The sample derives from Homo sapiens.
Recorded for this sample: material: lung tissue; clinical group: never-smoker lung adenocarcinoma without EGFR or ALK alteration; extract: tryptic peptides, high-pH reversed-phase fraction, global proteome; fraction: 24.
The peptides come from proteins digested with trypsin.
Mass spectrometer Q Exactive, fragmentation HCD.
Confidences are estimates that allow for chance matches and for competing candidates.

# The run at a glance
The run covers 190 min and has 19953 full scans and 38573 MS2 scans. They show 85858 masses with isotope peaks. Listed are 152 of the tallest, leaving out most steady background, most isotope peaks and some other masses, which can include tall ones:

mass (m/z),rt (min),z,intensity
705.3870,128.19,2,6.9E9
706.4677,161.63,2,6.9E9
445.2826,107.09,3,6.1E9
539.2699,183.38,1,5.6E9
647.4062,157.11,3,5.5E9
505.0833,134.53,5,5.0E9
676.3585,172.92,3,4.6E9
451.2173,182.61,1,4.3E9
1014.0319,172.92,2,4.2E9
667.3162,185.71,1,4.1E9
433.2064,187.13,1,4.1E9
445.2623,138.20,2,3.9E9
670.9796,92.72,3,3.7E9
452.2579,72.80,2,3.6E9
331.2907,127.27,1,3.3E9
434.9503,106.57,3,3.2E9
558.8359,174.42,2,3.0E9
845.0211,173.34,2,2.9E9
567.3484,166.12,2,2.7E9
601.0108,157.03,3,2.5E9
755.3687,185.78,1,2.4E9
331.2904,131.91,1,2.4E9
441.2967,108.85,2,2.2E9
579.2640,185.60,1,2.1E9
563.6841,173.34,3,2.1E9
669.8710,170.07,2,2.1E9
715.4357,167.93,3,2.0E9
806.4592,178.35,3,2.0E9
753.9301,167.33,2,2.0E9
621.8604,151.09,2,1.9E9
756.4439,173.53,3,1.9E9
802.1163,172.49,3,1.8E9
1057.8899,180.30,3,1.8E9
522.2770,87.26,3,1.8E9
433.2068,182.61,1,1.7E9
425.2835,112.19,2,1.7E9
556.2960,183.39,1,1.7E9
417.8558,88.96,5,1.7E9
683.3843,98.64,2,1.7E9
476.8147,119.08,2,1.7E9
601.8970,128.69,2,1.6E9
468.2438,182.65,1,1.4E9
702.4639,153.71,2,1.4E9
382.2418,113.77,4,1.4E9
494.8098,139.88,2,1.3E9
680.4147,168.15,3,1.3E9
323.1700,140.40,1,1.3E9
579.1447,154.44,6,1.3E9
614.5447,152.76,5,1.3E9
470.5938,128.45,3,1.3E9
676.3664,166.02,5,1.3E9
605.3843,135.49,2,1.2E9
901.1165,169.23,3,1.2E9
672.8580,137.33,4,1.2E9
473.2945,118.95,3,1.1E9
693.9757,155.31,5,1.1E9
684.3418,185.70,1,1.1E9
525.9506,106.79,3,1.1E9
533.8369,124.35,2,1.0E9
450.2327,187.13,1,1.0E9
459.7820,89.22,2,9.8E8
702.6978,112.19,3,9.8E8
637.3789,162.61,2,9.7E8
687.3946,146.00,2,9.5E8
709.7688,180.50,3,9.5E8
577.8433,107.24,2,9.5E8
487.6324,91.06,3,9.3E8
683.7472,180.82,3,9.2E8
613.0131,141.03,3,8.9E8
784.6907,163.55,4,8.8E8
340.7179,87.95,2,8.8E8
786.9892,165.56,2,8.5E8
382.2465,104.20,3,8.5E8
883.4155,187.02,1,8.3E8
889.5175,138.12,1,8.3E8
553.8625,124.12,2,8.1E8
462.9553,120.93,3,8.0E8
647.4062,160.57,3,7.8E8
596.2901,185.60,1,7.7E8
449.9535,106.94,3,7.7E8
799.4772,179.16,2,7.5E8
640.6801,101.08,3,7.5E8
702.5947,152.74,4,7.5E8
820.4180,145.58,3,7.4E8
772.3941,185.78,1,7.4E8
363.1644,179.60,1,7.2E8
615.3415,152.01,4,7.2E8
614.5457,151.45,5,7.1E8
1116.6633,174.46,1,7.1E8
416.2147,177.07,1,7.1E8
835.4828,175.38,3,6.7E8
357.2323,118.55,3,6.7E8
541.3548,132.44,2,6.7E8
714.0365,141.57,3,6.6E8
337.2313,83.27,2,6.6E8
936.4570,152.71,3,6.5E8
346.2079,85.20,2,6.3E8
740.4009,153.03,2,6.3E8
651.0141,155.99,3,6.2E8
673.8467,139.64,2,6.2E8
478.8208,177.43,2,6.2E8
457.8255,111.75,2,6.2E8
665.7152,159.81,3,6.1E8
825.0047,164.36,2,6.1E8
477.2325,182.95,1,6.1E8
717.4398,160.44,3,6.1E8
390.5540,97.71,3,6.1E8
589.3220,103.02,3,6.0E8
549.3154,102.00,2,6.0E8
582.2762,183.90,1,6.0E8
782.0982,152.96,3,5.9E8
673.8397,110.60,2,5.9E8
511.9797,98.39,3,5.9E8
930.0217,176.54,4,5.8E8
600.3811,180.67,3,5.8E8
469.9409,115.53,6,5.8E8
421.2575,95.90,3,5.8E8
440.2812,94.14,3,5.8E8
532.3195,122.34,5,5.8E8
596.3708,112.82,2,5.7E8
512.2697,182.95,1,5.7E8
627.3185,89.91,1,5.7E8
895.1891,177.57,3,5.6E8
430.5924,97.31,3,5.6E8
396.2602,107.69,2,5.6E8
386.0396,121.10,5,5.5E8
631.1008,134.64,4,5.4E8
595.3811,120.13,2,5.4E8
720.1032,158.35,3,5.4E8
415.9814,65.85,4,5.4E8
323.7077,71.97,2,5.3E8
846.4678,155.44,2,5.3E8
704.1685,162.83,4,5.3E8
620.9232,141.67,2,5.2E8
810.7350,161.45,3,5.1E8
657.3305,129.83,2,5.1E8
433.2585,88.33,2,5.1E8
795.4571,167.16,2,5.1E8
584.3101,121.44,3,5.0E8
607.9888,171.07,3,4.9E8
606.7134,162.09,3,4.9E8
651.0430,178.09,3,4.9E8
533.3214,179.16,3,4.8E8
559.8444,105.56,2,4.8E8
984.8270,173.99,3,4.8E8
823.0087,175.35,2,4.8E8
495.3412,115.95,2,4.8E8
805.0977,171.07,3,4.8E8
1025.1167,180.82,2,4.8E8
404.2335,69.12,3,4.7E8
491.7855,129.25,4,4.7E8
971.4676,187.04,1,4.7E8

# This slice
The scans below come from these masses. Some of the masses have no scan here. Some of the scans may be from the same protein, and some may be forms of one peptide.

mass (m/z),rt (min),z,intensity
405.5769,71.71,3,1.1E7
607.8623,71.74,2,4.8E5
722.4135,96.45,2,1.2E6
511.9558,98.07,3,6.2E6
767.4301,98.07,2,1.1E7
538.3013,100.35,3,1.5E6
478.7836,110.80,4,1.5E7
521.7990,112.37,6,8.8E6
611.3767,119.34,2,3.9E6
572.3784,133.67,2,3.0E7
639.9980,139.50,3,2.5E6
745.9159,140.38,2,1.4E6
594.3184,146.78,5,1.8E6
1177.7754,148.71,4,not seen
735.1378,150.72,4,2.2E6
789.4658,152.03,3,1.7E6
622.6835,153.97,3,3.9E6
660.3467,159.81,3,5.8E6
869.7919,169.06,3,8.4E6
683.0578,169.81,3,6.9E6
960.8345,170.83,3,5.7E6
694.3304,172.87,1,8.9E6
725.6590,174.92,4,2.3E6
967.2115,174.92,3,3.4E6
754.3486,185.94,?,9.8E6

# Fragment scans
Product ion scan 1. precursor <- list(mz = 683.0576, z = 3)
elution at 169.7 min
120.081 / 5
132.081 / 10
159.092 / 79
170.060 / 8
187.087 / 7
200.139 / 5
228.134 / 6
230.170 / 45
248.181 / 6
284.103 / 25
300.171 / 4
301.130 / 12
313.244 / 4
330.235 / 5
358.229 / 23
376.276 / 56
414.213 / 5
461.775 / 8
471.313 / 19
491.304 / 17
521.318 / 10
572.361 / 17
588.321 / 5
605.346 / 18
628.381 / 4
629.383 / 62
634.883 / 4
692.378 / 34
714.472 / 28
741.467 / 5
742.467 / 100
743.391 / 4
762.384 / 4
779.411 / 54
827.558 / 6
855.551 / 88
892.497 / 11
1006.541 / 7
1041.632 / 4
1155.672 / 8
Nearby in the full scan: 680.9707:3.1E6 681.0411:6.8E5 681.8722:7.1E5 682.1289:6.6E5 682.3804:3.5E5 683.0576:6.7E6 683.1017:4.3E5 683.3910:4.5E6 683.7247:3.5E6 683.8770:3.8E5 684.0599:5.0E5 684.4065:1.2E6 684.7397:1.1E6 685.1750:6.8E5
Assignments: 159.092 immonium W, 200.139 int. NL-CO, 228.134 int. NL, 230.170 whole tag, 300.171 int. LW, 301.130 int. WN, 330.235 a1, 358.229 b1, 376.276 y1, 414.213 int. LWN, 471.313 b2, 491.304 y2, 572.361 b3, 588.321 y3-NH3, 605.346 y3, 629.383 b4, 692.378 y4, 714.472 a5, 742.467 b5, 762.384 y5-NH3, 779.411 y5, 827.558 a6, 855.551 b6, 892.497 y6, 1006.541 y7, 1041.632 b7, 1155.672 b8
Rank 1: [TMT6plex]-QITGLLWNLSSNDK[TMT6plex] (confidence 0.99)
Protein: Isoform 1 of Plakophilin-2 (PKP2, Q99959-2)

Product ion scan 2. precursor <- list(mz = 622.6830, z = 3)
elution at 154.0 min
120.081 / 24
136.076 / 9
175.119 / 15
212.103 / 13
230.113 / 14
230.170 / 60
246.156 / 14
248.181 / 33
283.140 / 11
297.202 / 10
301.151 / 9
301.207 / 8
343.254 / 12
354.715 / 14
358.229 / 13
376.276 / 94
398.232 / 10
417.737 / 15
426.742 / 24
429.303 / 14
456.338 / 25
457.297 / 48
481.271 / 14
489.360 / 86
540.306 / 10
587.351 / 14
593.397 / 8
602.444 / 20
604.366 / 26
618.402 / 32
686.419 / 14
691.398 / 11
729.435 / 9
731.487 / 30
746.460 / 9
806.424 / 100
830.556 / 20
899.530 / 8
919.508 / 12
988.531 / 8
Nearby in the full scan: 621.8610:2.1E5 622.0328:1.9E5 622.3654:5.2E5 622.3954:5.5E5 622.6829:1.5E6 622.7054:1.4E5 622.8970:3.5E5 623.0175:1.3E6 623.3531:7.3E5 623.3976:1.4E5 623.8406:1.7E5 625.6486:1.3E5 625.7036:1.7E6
Assignments: 120.081 immonium F, 230.170 whole tag, 301.207 b1, 358.229 b2, 376.276 y1, 429.303 a3, 457.297 b3, 489.360 y2, 604.366 b4, 618.402 y3, 691.398 b5, 729.435 y4-NH3, 746.460 y4, 806.424 b6, 919.508 b7, 988.531 b8-H2O
Rank 1: [TMT6plex]-AGVFSDLSNQELK[TMT6plex] (confidence 0.99)
Protein: Diamine oxidase [copper-containing] (AOC1, P19801)

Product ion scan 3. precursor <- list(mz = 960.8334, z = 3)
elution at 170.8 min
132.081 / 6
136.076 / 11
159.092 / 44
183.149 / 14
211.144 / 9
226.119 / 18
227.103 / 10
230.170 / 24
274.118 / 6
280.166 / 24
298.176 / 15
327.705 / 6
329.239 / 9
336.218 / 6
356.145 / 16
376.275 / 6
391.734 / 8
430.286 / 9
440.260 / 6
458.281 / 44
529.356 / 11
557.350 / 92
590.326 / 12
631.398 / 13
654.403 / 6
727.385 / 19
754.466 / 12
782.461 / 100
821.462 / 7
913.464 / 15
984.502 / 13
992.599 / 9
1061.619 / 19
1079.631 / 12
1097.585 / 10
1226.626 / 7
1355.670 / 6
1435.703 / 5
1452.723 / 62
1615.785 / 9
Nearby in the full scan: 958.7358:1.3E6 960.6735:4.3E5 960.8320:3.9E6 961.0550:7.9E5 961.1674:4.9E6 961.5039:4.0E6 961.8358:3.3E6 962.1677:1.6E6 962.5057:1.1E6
Assignments: 136.076 immonium Y, 159.092 immonium W, 183.149 int. PL-CO, 211.144 int. PL, 226.119 int. PQ, 227.103 int. PE, 230.170 whole tag, 274.118 int. SW, 280.166 int. PLS-H2O, 298.176 int. PLS, 329.239 b1, 356.145 int. PEE, 430.286 a2, 458.281 b2, 529.356 a3, 557.350 b3, 590.326 y5, 654.403 b4, 727.385 y6, 754.466 a5, 782.461 b5, 913.464 y7, 984.502 y8, 992.599 b7, 1061.619 b8-H2O, 1079.631 b8, 1097.585 y9, 1226.626 y10, 1355.670 y11, 1435.703 y12-NH3, 1452.723 y12, 1615.785 y13
Rank 1: [TMT6plex]-VEVPQPLSWYPEELAWHTNLSR (confidence 0.99)
Protein: RNA cytosine C(5)-methyltransferase NSUN2 (NSUN2, Q08J23)

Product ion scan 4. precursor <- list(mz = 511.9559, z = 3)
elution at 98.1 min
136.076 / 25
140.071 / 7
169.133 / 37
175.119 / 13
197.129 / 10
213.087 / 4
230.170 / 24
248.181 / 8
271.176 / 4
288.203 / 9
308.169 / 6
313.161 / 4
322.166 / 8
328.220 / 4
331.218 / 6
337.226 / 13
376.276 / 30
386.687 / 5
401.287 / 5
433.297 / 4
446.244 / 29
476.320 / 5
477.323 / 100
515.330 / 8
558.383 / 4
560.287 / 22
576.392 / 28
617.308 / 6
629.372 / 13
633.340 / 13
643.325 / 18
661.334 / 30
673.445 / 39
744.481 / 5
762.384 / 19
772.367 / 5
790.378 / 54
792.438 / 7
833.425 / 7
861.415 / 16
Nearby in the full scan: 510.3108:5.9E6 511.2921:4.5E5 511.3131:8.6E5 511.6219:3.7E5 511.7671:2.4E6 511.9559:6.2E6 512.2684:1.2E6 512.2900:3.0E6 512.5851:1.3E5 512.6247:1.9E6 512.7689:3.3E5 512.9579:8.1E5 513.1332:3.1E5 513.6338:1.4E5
Assignments: 169.133 int. PV-CO, 197.129 int. PV, 230.170 whole tag, 328.220 y4-H2O^2, 331.218 b1, 337.226 y4^2, 376.276 y1, 446.244 b2, 477.323 y2, 558.383 y3-H2O, 560.287 b3, 576.392 y3, 633.340 a4, 643.325 b4-H2O, 661.334 b4, 673.445 y4, 744.481 y5, 762.384 a5, 772.367 b5-H2O, 790.378 b5, 833.425 a6, 861.415 b6
Rank 1: [TMT6plex]-TDNTEAPVTK[TMT6plex] (confidence 0.99)
Protein: Sodium-dependent phosphate transport protein 2B (SLC34A2, O95436)

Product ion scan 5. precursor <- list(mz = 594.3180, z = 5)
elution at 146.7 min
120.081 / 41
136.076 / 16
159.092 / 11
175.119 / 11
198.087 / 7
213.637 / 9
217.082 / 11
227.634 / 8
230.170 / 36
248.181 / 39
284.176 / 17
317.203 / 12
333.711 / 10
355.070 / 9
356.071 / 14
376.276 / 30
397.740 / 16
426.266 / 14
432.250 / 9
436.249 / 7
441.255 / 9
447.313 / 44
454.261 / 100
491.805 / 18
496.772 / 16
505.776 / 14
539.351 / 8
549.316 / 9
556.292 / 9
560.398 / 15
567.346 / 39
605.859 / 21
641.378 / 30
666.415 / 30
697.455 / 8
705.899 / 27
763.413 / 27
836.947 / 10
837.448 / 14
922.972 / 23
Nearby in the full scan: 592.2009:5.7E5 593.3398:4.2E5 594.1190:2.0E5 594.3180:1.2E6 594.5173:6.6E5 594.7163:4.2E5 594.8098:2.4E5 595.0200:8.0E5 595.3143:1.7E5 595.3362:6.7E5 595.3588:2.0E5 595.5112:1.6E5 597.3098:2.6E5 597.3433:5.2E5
Assignments: 120.081 immonium F, 217.082 int. SE, 227.634 b2^2, 230.170 whole tag, 284.176 b3^2, 317.203 b1, 333.711 b4^2, 376.276 y1, 397.740 b5^2, 426.266 a2, 432.250 b6-H2O^2, 436.249 b2-H2O, 441.255 b6^2, 447.313 y2, 454.261 b2, 491.805 y6^2, 496.772 b7-H2O^2, 505.776 b7^2, 539.351 a3, 549.316 y7^2, 560.398 y3, 567.346 b3, 605.859 y8^2, 641.378 y9^2, 666.415 b4, 697.455 y4, 705.899 y10^2, 763.413 y11^2, 836.947 y12^2, 837.448 y12^2+i, 922.972 y14^2
Rank 1: [TMT6plex]-SHIVQSEIGDFDEALDREHLAK[TMT6plex] (confidence 0.99)
Protein: FERM, ARHGEF and pleckstrin domain-containing protein 1 (FARP1, Q9Y4F1)

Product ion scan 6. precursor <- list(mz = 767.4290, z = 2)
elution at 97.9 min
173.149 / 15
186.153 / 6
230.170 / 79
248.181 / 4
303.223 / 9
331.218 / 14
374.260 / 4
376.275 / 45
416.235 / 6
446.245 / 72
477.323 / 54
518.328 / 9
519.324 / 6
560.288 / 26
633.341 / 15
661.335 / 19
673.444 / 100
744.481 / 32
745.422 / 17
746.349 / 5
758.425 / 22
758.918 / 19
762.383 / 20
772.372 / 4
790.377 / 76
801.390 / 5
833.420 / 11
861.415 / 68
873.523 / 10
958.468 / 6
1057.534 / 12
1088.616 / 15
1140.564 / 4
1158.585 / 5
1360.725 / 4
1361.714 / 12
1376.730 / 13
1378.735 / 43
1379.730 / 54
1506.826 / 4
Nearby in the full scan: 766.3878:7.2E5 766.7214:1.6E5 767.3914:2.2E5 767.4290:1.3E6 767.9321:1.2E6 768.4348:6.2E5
Same neutral mass as scan 4, at another charge and at about the same time. Recurring here: that scan's b3, b4, b5, b6, y1, y2, y4 and y5.
Assignments: 230.170 whole tag, 303.223 a1, 331.218 b1, 376.275 y1, 446.245 b2, 477.323 y2, 560.288 b3, 633.341 a4, 661.335 b4, 673.444 y4, 744.481 y5, 758.425 precursor-H2O^2, 758.918 precursor-NH3^2, 762.383 a5, 772.372 b5-H2O, 790.377 b5, 833.420 a6, 861.415 b6, 873.523 y6, 958.468 b7, 1057.534 b8, 1088.616 y8, 1140.564 b9-H2O, 1158.585 b9
Rank 1: [TMT6plex]-TDNTEAPVTK[TMT6plex] (confidence 0.99)
Protein: Sodium-dependent phosphate transport protein 2B (SLC34A2, O95436)

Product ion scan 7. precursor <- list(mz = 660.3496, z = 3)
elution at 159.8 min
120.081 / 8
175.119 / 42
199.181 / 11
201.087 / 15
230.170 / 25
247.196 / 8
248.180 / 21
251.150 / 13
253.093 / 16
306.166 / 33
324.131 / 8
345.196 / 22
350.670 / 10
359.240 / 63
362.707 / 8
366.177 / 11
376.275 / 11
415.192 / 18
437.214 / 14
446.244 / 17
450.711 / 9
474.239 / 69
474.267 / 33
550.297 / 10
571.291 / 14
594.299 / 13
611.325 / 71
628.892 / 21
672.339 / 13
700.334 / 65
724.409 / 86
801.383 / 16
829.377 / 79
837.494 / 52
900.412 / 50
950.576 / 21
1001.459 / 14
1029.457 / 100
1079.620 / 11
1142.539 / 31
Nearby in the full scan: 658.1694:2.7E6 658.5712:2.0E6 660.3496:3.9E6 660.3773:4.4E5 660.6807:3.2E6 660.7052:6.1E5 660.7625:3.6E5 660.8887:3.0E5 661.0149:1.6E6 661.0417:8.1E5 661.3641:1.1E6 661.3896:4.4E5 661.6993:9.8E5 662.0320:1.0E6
Assignments: 175.119 y1, 201.087 int. EA, 230.170 whole tag, 251.150 int. LH, 253.093 int. HD, 306.166 y5^2, 324.131 int. HDA, 345.196 b1, 359.240 y3, 362.707 y6^2, 366.177 int. LHD, 437.214 int. LHDA, 446.244 a2, 474.239 b2, 474.267 y4, 571.291 b3, 594.299 y5-NH3, 611.325 y5, 672.339 a4, 700.334 b4, 724.409 y6, 801.383 a5, 829.377 b5, 837.494 y7, 900.412 b6, 950.576 y8, 1001.459 a7, 1029.457 b7, 1079.620 y9, 1142.539 b8
Rank 1: [TMT6plex]-DEPEEAELILHDALR (confidence 0.99)
Protein: Tetratricopeptide repeat protein 19, mitochondrial (TTC19, Q6DKK2)

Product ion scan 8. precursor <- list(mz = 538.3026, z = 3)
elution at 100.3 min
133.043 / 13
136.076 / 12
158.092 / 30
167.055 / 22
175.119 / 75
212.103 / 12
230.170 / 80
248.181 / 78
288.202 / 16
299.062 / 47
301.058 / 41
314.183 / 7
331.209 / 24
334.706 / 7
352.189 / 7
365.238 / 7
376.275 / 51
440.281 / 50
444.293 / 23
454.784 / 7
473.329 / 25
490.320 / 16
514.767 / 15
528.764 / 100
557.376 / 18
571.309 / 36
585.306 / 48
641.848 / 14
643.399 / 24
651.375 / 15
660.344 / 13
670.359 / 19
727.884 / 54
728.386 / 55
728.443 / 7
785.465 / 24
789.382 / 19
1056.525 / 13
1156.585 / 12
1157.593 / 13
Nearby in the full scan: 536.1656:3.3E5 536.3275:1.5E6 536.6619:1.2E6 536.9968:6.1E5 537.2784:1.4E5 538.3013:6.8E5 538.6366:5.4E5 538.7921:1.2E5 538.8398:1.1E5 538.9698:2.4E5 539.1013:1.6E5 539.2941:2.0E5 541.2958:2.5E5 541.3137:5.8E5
Assignments: 133.043 immonium C(cam), 158.092 y1-NH3, 175.119 y1, 212.103 int. PN, 230.170 whole tag, 314.183 y3-NH3, 331.209 y3, 334.706 b4^2, 440.281 b2-NH3, 444.293 y4, 528.764 b8^2, 557.376 y5, 585.306 b9^2, 641.848 b10^2, 651.375 b4-NH3, 670.359 b11^2, 728.443 y7, 785.465 y8, 1056.525 b8, 1156.585 y11, 1157.593 y11+i
Rank 1: [TMT6plex]-ARPNC[Carbamidomethyl]GGNLLGVR (confidence 0.99)
Protein: Aggrecan core protein (ACAN, P16112)

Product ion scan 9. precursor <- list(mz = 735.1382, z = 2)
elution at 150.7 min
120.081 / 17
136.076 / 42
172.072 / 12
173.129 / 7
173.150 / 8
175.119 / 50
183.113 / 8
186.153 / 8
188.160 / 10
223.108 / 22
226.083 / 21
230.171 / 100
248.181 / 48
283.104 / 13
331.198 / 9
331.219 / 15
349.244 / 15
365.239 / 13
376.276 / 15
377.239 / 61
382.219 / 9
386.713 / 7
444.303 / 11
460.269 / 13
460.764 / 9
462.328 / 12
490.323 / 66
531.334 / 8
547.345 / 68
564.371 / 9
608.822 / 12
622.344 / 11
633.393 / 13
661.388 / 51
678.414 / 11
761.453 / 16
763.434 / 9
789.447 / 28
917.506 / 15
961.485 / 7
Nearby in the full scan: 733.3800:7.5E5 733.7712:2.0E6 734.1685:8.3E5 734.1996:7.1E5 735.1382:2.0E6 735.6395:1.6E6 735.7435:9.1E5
Assignments: none made
Rank 1: no reliable match

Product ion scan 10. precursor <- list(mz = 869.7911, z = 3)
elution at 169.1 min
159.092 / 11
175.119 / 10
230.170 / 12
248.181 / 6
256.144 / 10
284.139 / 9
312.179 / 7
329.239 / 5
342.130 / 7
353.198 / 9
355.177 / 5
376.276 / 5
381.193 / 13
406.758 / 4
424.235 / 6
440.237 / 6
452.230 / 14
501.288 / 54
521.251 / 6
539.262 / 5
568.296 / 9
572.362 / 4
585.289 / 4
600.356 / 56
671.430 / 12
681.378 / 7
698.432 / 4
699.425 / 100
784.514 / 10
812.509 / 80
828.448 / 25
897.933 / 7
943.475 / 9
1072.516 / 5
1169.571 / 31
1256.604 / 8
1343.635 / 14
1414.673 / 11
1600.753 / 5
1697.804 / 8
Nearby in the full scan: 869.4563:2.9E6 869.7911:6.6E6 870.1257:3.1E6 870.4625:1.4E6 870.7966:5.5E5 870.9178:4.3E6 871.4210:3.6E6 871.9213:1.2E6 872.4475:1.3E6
Assignments: 159.092 immonium W, 175.119 y1, 230.170 whole tag, 256.144 int. PW-CO, 284.139 int. PW, 312.179 y2, 329.239 b1, 342.130 int. PED, 355.177 int. PWA, 381.193 int. PPW, 440.237 y3, 452.230 int. PPWA, 501.288 b3, 539.262 int. PPWAS, 568.296 y4, 572.362 a4, 585.289 y9^2, 600.356 b4, 671.430 a5, 681.378 y5, 699.425 b5, 784.514 a6, 812.509 b6, 828.448 y6, 897.933 y15^2, 943.475 y7, 1072.516 y8, 1169.571 y9, 1256.604 y10, 1343.635 y11, 1414.673 y12, 1600.753 y13, 1697.804 y14
Rank 1: [TMT6plex]-VGDVVLPPWASSPEDFIQQHR selected as M+1 (confidence 0.99)
Protein: Neurobeachin-like protein 2 (NBEAL2, Q6ZNJ1)

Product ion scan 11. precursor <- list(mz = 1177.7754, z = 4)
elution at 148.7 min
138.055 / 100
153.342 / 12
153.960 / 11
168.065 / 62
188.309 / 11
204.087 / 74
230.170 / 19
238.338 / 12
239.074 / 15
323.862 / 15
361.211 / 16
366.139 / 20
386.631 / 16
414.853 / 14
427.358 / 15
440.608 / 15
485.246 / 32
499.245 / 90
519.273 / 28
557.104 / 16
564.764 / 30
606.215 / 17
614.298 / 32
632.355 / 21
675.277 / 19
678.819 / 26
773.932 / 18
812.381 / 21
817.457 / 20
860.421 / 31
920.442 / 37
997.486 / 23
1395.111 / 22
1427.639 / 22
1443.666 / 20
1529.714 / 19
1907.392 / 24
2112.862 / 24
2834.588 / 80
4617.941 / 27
Assignments: 230.170 whole tag, 361.211 b1, 499.245 b6^2, 519.273 y4, 564.764 b7^2, 614.298 b8^2, 632.355 y5, 678.819 b9^2, 812.381 b12-H2O^2, 860.421 b5, 920.442 y7, 997.486 b6, 1427.639 y11, 1443.666 b10
Rank 1: [TMT6plex]-MPIC[Carbamidomethyl]EHMVESPTC[Carbamidomethyl]SQM[Oxidation]SNLVC[Carbamidomethyl]GTDGLTYTNEC[Carbamidomethyl]QLC[Carbamidomethyl]LAR (confidence 0.90)
Protein: Serine protease inhibitor Kazal-type 4 (SPINK4, O60575)

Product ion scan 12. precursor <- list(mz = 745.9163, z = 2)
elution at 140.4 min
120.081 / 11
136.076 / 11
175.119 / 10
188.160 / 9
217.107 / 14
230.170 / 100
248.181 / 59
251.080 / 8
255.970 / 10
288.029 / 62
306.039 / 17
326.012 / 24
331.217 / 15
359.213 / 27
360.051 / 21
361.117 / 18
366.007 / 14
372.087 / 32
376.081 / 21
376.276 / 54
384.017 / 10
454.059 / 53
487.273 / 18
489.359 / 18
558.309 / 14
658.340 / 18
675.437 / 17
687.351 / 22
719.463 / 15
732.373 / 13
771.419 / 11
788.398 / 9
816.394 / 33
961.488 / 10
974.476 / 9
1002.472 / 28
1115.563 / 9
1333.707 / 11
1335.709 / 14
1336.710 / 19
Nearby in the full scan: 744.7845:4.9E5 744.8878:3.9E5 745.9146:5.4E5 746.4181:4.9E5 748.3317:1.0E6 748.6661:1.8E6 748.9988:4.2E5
Assignments: 230.170 whole tag, 331.217 a1, 359.213 b1, 376.276 y1, 487.273 b2, 489.359 y2, 558.309 b3, 675.437 y3, 687.351 b4, 788.398 a5, 816.394 b5, 974.476 a6, 1002.472 b6, 1115.563 b7
Rank 1: [TMT6plex]-EQAEEWLK[TMT6plex] (confidence 0.99)
Protein: Actin filament-associated protein 1-like 1 (AFAP1L1, Q8TED9)

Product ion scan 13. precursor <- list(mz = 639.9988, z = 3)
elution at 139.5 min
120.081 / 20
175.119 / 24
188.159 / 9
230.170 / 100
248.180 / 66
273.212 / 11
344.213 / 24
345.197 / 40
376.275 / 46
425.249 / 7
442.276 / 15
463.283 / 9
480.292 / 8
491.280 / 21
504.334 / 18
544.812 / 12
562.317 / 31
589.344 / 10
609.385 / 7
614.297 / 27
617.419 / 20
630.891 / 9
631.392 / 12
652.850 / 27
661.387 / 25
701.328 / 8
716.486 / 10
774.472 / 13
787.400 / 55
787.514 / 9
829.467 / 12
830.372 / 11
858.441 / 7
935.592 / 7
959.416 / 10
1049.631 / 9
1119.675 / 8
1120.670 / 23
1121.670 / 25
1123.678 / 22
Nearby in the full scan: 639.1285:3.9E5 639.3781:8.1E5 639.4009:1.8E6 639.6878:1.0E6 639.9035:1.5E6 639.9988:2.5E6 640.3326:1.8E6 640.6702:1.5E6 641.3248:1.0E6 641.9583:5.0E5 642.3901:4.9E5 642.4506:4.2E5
Assignments: 120.081 immonium F, 175.119 y1, 230.170 whole tag, 345.197 b1, 425.249 y4-NH3, 442.276 y4, 480.292 y8^2, 544.812 y9^2, 589.344 y5, 614.297 b4, 652.850 y11^2, 701.328 b5, 829.467 y7-NH3, 830.372 b6, 959.416 b7
Rank 1: [TMT6plex]-DPGDSEELTRFPGLR (confidence 0.99)
Protein: Uncharacterized protein C1orf198 (C1orf198, Q9H425)
Probably co-isolated: [TMT6plex]-NFAVLQK[TMT6plex] (2+), giving 376.275 y1, 491.280 b2, 504.334 y2, 562.317 b3, 617.419 y3, 661.387 b4, 716.486 y4, 774.472 b5

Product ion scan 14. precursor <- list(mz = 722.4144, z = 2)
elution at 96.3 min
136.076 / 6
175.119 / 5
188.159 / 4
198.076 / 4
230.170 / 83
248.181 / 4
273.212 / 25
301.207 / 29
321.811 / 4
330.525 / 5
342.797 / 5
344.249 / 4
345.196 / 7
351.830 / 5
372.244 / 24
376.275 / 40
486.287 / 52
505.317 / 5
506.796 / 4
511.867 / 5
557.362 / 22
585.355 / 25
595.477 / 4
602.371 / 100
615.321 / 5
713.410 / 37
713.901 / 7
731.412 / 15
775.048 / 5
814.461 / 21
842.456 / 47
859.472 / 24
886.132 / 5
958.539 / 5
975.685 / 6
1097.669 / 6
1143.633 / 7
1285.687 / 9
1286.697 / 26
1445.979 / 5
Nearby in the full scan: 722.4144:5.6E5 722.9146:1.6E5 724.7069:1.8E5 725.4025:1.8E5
Assignments: 230.170 whole tag, 273.212 a1, 301.207 b1, 344.249 a2, 372.244 b2, 376.275 y1, 486.287 b3, 505.317 y2, 557.362 a4, 585.355 b4, 602.371 y3, 713.410 b5, 713.901 precursor-NH3^2, 731.412 y4, 814.461 a6, 842.456 b6, 859.472 y5, 958.539 y6
Rank 1: [TMT6plex]-AANVQEPEK[TMT6plex] (confidence 0.99)
Protein: Ribosomal RNA processing protein 1 homolog A (RRP1, P56182)

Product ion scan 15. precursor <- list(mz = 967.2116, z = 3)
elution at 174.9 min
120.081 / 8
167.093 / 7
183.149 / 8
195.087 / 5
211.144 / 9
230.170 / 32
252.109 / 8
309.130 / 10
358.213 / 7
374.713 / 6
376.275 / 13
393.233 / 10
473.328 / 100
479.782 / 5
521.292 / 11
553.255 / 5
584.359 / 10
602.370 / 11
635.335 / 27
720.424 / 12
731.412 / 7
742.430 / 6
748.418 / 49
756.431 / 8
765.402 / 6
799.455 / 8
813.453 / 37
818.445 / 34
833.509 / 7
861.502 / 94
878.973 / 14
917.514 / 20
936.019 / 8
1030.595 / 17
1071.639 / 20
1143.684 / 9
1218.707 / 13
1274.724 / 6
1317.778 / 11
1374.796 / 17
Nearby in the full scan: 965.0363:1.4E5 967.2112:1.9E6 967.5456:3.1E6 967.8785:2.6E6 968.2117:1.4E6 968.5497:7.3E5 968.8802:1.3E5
Assignments: 120.081 immonium F, 167.093 int. GH-CO, 183.149 int. LP-CO, 195.087 int. GH, 211.144 int. LP, 230.170 whole tag, 252.109 int. HN, 309.130 int. GHN, 358.213 int. PLF, 376.275 y1, 393.233 b1, 473.328 y2, 521.292 b2, 584.359 y3-H2O, 602.370 y3, 635.335 b3, 720.424 a4, 731.412 y4, 748.418 b4, 756.431 b11^2, 813.453 b12^2, 818.445 y5, 833.509 a5, 861.502 b5, 878.973 b13^2, 917.514 y6, 1030.595 y7, 1071.639 b7, 1143.684 y8, 1218.707 b8, 1274.724 y9, 1317.778 b9, 1374.796 b10
Rank 1: [TMT6plex]-YQNLLPLFVGHNMLLVSEEPK[TMT6plex] (confidence 0.99)
Protein: Large ribosomal subunit protein uL10m (MRPL10, Q7Z7H8)

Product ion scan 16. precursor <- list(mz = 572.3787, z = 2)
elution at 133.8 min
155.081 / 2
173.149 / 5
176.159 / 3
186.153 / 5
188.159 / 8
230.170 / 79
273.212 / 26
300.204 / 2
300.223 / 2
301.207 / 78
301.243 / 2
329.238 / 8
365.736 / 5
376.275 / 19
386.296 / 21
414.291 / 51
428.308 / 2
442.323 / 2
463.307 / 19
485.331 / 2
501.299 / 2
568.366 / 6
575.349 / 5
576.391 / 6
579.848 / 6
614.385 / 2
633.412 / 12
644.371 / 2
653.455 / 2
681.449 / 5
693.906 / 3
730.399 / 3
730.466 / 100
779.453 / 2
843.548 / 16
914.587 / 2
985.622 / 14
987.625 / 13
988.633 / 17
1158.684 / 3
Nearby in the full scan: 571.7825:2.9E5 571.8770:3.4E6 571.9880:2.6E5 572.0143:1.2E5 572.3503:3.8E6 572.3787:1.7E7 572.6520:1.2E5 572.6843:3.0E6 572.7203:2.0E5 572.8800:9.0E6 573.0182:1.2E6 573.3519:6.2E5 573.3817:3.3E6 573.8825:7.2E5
Assignments: 155.081 int. PG, 230.170 whole tag, 273.212 a1, 301.207 b1, 365.736 y5^2, 376.275 y1, 386.296 a2, 414.291 b2, 463.307 y2, 568.366 b4, 576.391 y3, 633.412 y4, 653.455 a5, 681.449 b5, 730.466 y5, 843.548 y6
Rank 1: [TMT6plex]-ALPGLSK[TMT6plex] (confidence 0.99)
Protein: Latent-transforming growth factor beta-binding protein 1 (LTBP1, Q14766)

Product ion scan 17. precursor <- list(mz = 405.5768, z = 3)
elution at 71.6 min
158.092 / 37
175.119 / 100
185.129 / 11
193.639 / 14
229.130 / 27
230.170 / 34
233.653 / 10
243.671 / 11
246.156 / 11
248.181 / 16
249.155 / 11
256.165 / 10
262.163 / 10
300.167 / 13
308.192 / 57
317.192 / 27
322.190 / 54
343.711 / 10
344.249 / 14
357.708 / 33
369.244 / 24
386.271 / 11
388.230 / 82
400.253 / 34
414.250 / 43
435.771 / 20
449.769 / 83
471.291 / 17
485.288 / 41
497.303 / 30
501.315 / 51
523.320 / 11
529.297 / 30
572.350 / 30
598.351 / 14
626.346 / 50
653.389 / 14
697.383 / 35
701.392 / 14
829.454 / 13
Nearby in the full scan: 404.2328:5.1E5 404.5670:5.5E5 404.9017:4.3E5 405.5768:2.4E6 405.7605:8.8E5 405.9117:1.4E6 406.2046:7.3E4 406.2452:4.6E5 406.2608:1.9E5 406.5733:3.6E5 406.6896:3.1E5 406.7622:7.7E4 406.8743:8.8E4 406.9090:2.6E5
Assignments: 158.092 y1-NH3, 175.119 y1, 185.129 int. AL, 193.639 b1^2, 229.130 y2-NH3, 230.170 whole tag, 246.156 y2, 249.155 b2-NH3^2, 256.165 int. ALA, 300.167 y3-NH3, 317.192 y3, 322.190 b3^2, 357.708 b4^2, 386.271 b1, 388.230 y4, 414.250 b5^2, 449.769 b6^2, 485.288 b7^2, 497.303 b2-NH3, 501.315 y5, 572.350 y6, 626.346 b3-NH3, 697.383 b4-NH3, 701.392 y7, 829.454 y8
Rank 1: [TMT6plex]-RQEALAAAR (confidence 0.99)
Protein: Selenoprotein S (SELENOS, Q9BQE4)

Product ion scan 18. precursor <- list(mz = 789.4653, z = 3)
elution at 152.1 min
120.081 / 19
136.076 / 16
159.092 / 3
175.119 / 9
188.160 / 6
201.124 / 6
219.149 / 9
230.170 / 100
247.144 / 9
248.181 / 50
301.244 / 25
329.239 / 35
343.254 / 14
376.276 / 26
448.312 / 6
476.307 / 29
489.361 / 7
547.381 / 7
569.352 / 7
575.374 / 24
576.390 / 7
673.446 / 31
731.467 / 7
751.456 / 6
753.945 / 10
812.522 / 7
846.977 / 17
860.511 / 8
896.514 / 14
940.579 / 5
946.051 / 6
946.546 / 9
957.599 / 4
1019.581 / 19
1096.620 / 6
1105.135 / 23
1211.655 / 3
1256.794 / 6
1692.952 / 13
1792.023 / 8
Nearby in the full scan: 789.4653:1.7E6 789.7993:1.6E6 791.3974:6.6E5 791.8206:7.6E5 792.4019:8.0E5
Assignments: 120.081 immonium F, 136.076 immonium Y, 201.124 int. TV, 219.149 int. FV-CO, 230.170 whole tag, 247.144 int. FV, 301.244 a1, 329.239 b1, 376.276 y1, 448.312 a2, 476.307 b2, 489.361 y2, 547.381 a3, 575.374 b3, 576.390 y3, 673.446 y4, 731.467 b5, 753.945 y11^2, 812.522 y5-NH3, 846.977 y13^2, 860.511 b6, 896.514 y14^2, 940.579 y6-NH3, 946.051 y15^2, 946.546 y15^2+i, 957.599 y6, 1019.581 y16^2, 1211.655 b9, 1256.794 y9, 1692.952 y13, 1792.023 y14
Rank 1: [TMT6plex]-VFVVGESYTVVQRPSLK[TMT6plex] (confidence 0.99)
Protein: Inositol-tetrakisphosphate 1-kinase (ITPK1, Q13572)

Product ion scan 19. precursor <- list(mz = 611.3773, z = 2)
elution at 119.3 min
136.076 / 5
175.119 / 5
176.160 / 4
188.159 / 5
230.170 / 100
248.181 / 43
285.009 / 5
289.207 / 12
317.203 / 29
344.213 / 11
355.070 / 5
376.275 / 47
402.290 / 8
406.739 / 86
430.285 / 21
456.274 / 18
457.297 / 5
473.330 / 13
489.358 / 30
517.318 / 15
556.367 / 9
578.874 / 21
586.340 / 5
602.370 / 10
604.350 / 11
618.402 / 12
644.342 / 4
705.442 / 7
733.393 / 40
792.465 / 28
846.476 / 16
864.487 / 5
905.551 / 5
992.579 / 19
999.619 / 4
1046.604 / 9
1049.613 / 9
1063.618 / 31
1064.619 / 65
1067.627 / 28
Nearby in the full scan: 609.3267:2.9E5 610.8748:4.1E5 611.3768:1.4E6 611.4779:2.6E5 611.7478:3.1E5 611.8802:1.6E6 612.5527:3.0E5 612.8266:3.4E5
Assignments: 230.170 whole tag, 289.207 a1, 317.203 b1, 344.213 y4-H2O^2, 376.275 y1, 402.290 a2, 430.285 b2, 489.358 y2, 517.318 b3, 586.340 b4-H2O, 602.370 precursor-H2O^2, 604.350 b4, 618.402 y3, 733.393 b5, 792.465 y5, 846.476 b6, 905.551 y6
Rank 1: [TMT6plex]-SLSSELK[TMT6plex] (confidence 0.99)
Protein: Trafficking protein particle complex subunit 8 (TRAPPC8, Q9Y2L5)

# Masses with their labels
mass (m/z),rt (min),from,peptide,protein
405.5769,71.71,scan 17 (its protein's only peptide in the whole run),[TMT6plex]-RQEALAAAR,SELENOS (rests on one peptide)
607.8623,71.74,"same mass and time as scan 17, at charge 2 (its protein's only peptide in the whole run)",[TMT6plex]-RQEALAAAR,SELENOS (rests on one peptide)
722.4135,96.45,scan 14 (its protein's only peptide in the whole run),[TMT6plex]-AANVQEPEK[TMT6plex],RRP1 (rests on one peptide)
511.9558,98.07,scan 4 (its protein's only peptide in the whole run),[TMT6plex]-TDNTEAPVTK[TMT6plex],SLC34A2 (rests on one peptide)
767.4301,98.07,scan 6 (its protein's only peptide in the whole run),[TMT6plex]-TDNTEAPVTK[TMT6plex],SLC34A2 (rests on one peptide)
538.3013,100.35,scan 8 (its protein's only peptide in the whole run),[TMT6plex]-ARPNC[Carbamidomethyl]GGNLLGVR,ACAN (rests on one peptide)
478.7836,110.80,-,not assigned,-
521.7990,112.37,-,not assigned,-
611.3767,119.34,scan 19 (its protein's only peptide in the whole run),[TMT6plex]-SLSSELK[TMT6plex],TRAPPC8 (rests on one peptide)
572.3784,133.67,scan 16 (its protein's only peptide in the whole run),[TMT6plex]-ALPGLSK[TMT6plex],LTBP1 (rests on one peptide)
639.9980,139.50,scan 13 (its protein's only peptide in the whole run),[TMT6plex]-DPGDSEELTRFPGLR,C1orf198 (rests on one peptide)
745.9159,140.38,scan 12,[TMT6plex]-EQAEEWLK[TMT6plex],AFAP1L1
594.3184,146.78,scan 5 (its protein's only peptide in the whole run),[TMT6plex]-SHIVQSEIGDFDEALDREHLAK[TMT6plex],FARP1 (rests on one peptide)
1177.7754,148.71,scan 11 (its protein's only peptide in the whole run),[TMT6plex]-MPIC[Carbamidomethyl]EHMVESPTC[Carbamidomethyl]SQM[Oxidation]SNLVC[Carbamidomethyl]GTDGLTYTNEC[Carbamidomethyl]QLC[Carbamidomethyl]LAR,SPINK4 (rests on one peptide)
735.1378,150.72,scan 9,not assigned,-
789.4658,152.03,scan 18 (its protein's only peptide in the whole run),[TMT6plex]-VFVVGESYTVVQRPSLK[TMT6plex],ITPK1 (rests on one peptide)
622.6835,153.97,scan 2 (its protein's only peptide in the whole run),[TMT6plex]-AGVFSDLSNQELK[TMT6plex],AOC1 (rests on one peptide)
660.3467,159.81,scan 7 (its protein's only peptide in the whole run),[TMT6plex]-DEPEEAELILHDALR,TTC19 (rests on one peptide)
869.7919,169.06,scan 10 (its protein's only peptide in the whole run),[TMT6plex]-VGDVVLPPWASSPEDFIQQHR selected as M+1,NBEAL2 (rests on one peptide)
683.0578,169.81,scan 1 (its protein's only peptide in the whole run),[TMT6plex]-QITGLLWNLSSNDK[TMT6plex],PKP2 (rests on one peptide)
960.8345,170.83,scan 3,[TMT6plex]-VEVPQPLSWYPEELAWHTNLSR,NSUN2
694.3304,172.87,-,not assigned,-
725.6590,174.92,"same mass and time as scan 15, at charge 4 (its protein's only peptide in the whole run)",[TMT6plex]-YQNLLPLFVGHNMLLVSEEPK[TMT6plex],MRPL10 (rests on one peptide)
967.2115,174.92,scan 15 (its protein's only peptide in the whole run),[TMT6plex]-YQNLLPLFVGHNMLLVSEEPK[TMT6plex],MRPL10 (rests on one peptide)
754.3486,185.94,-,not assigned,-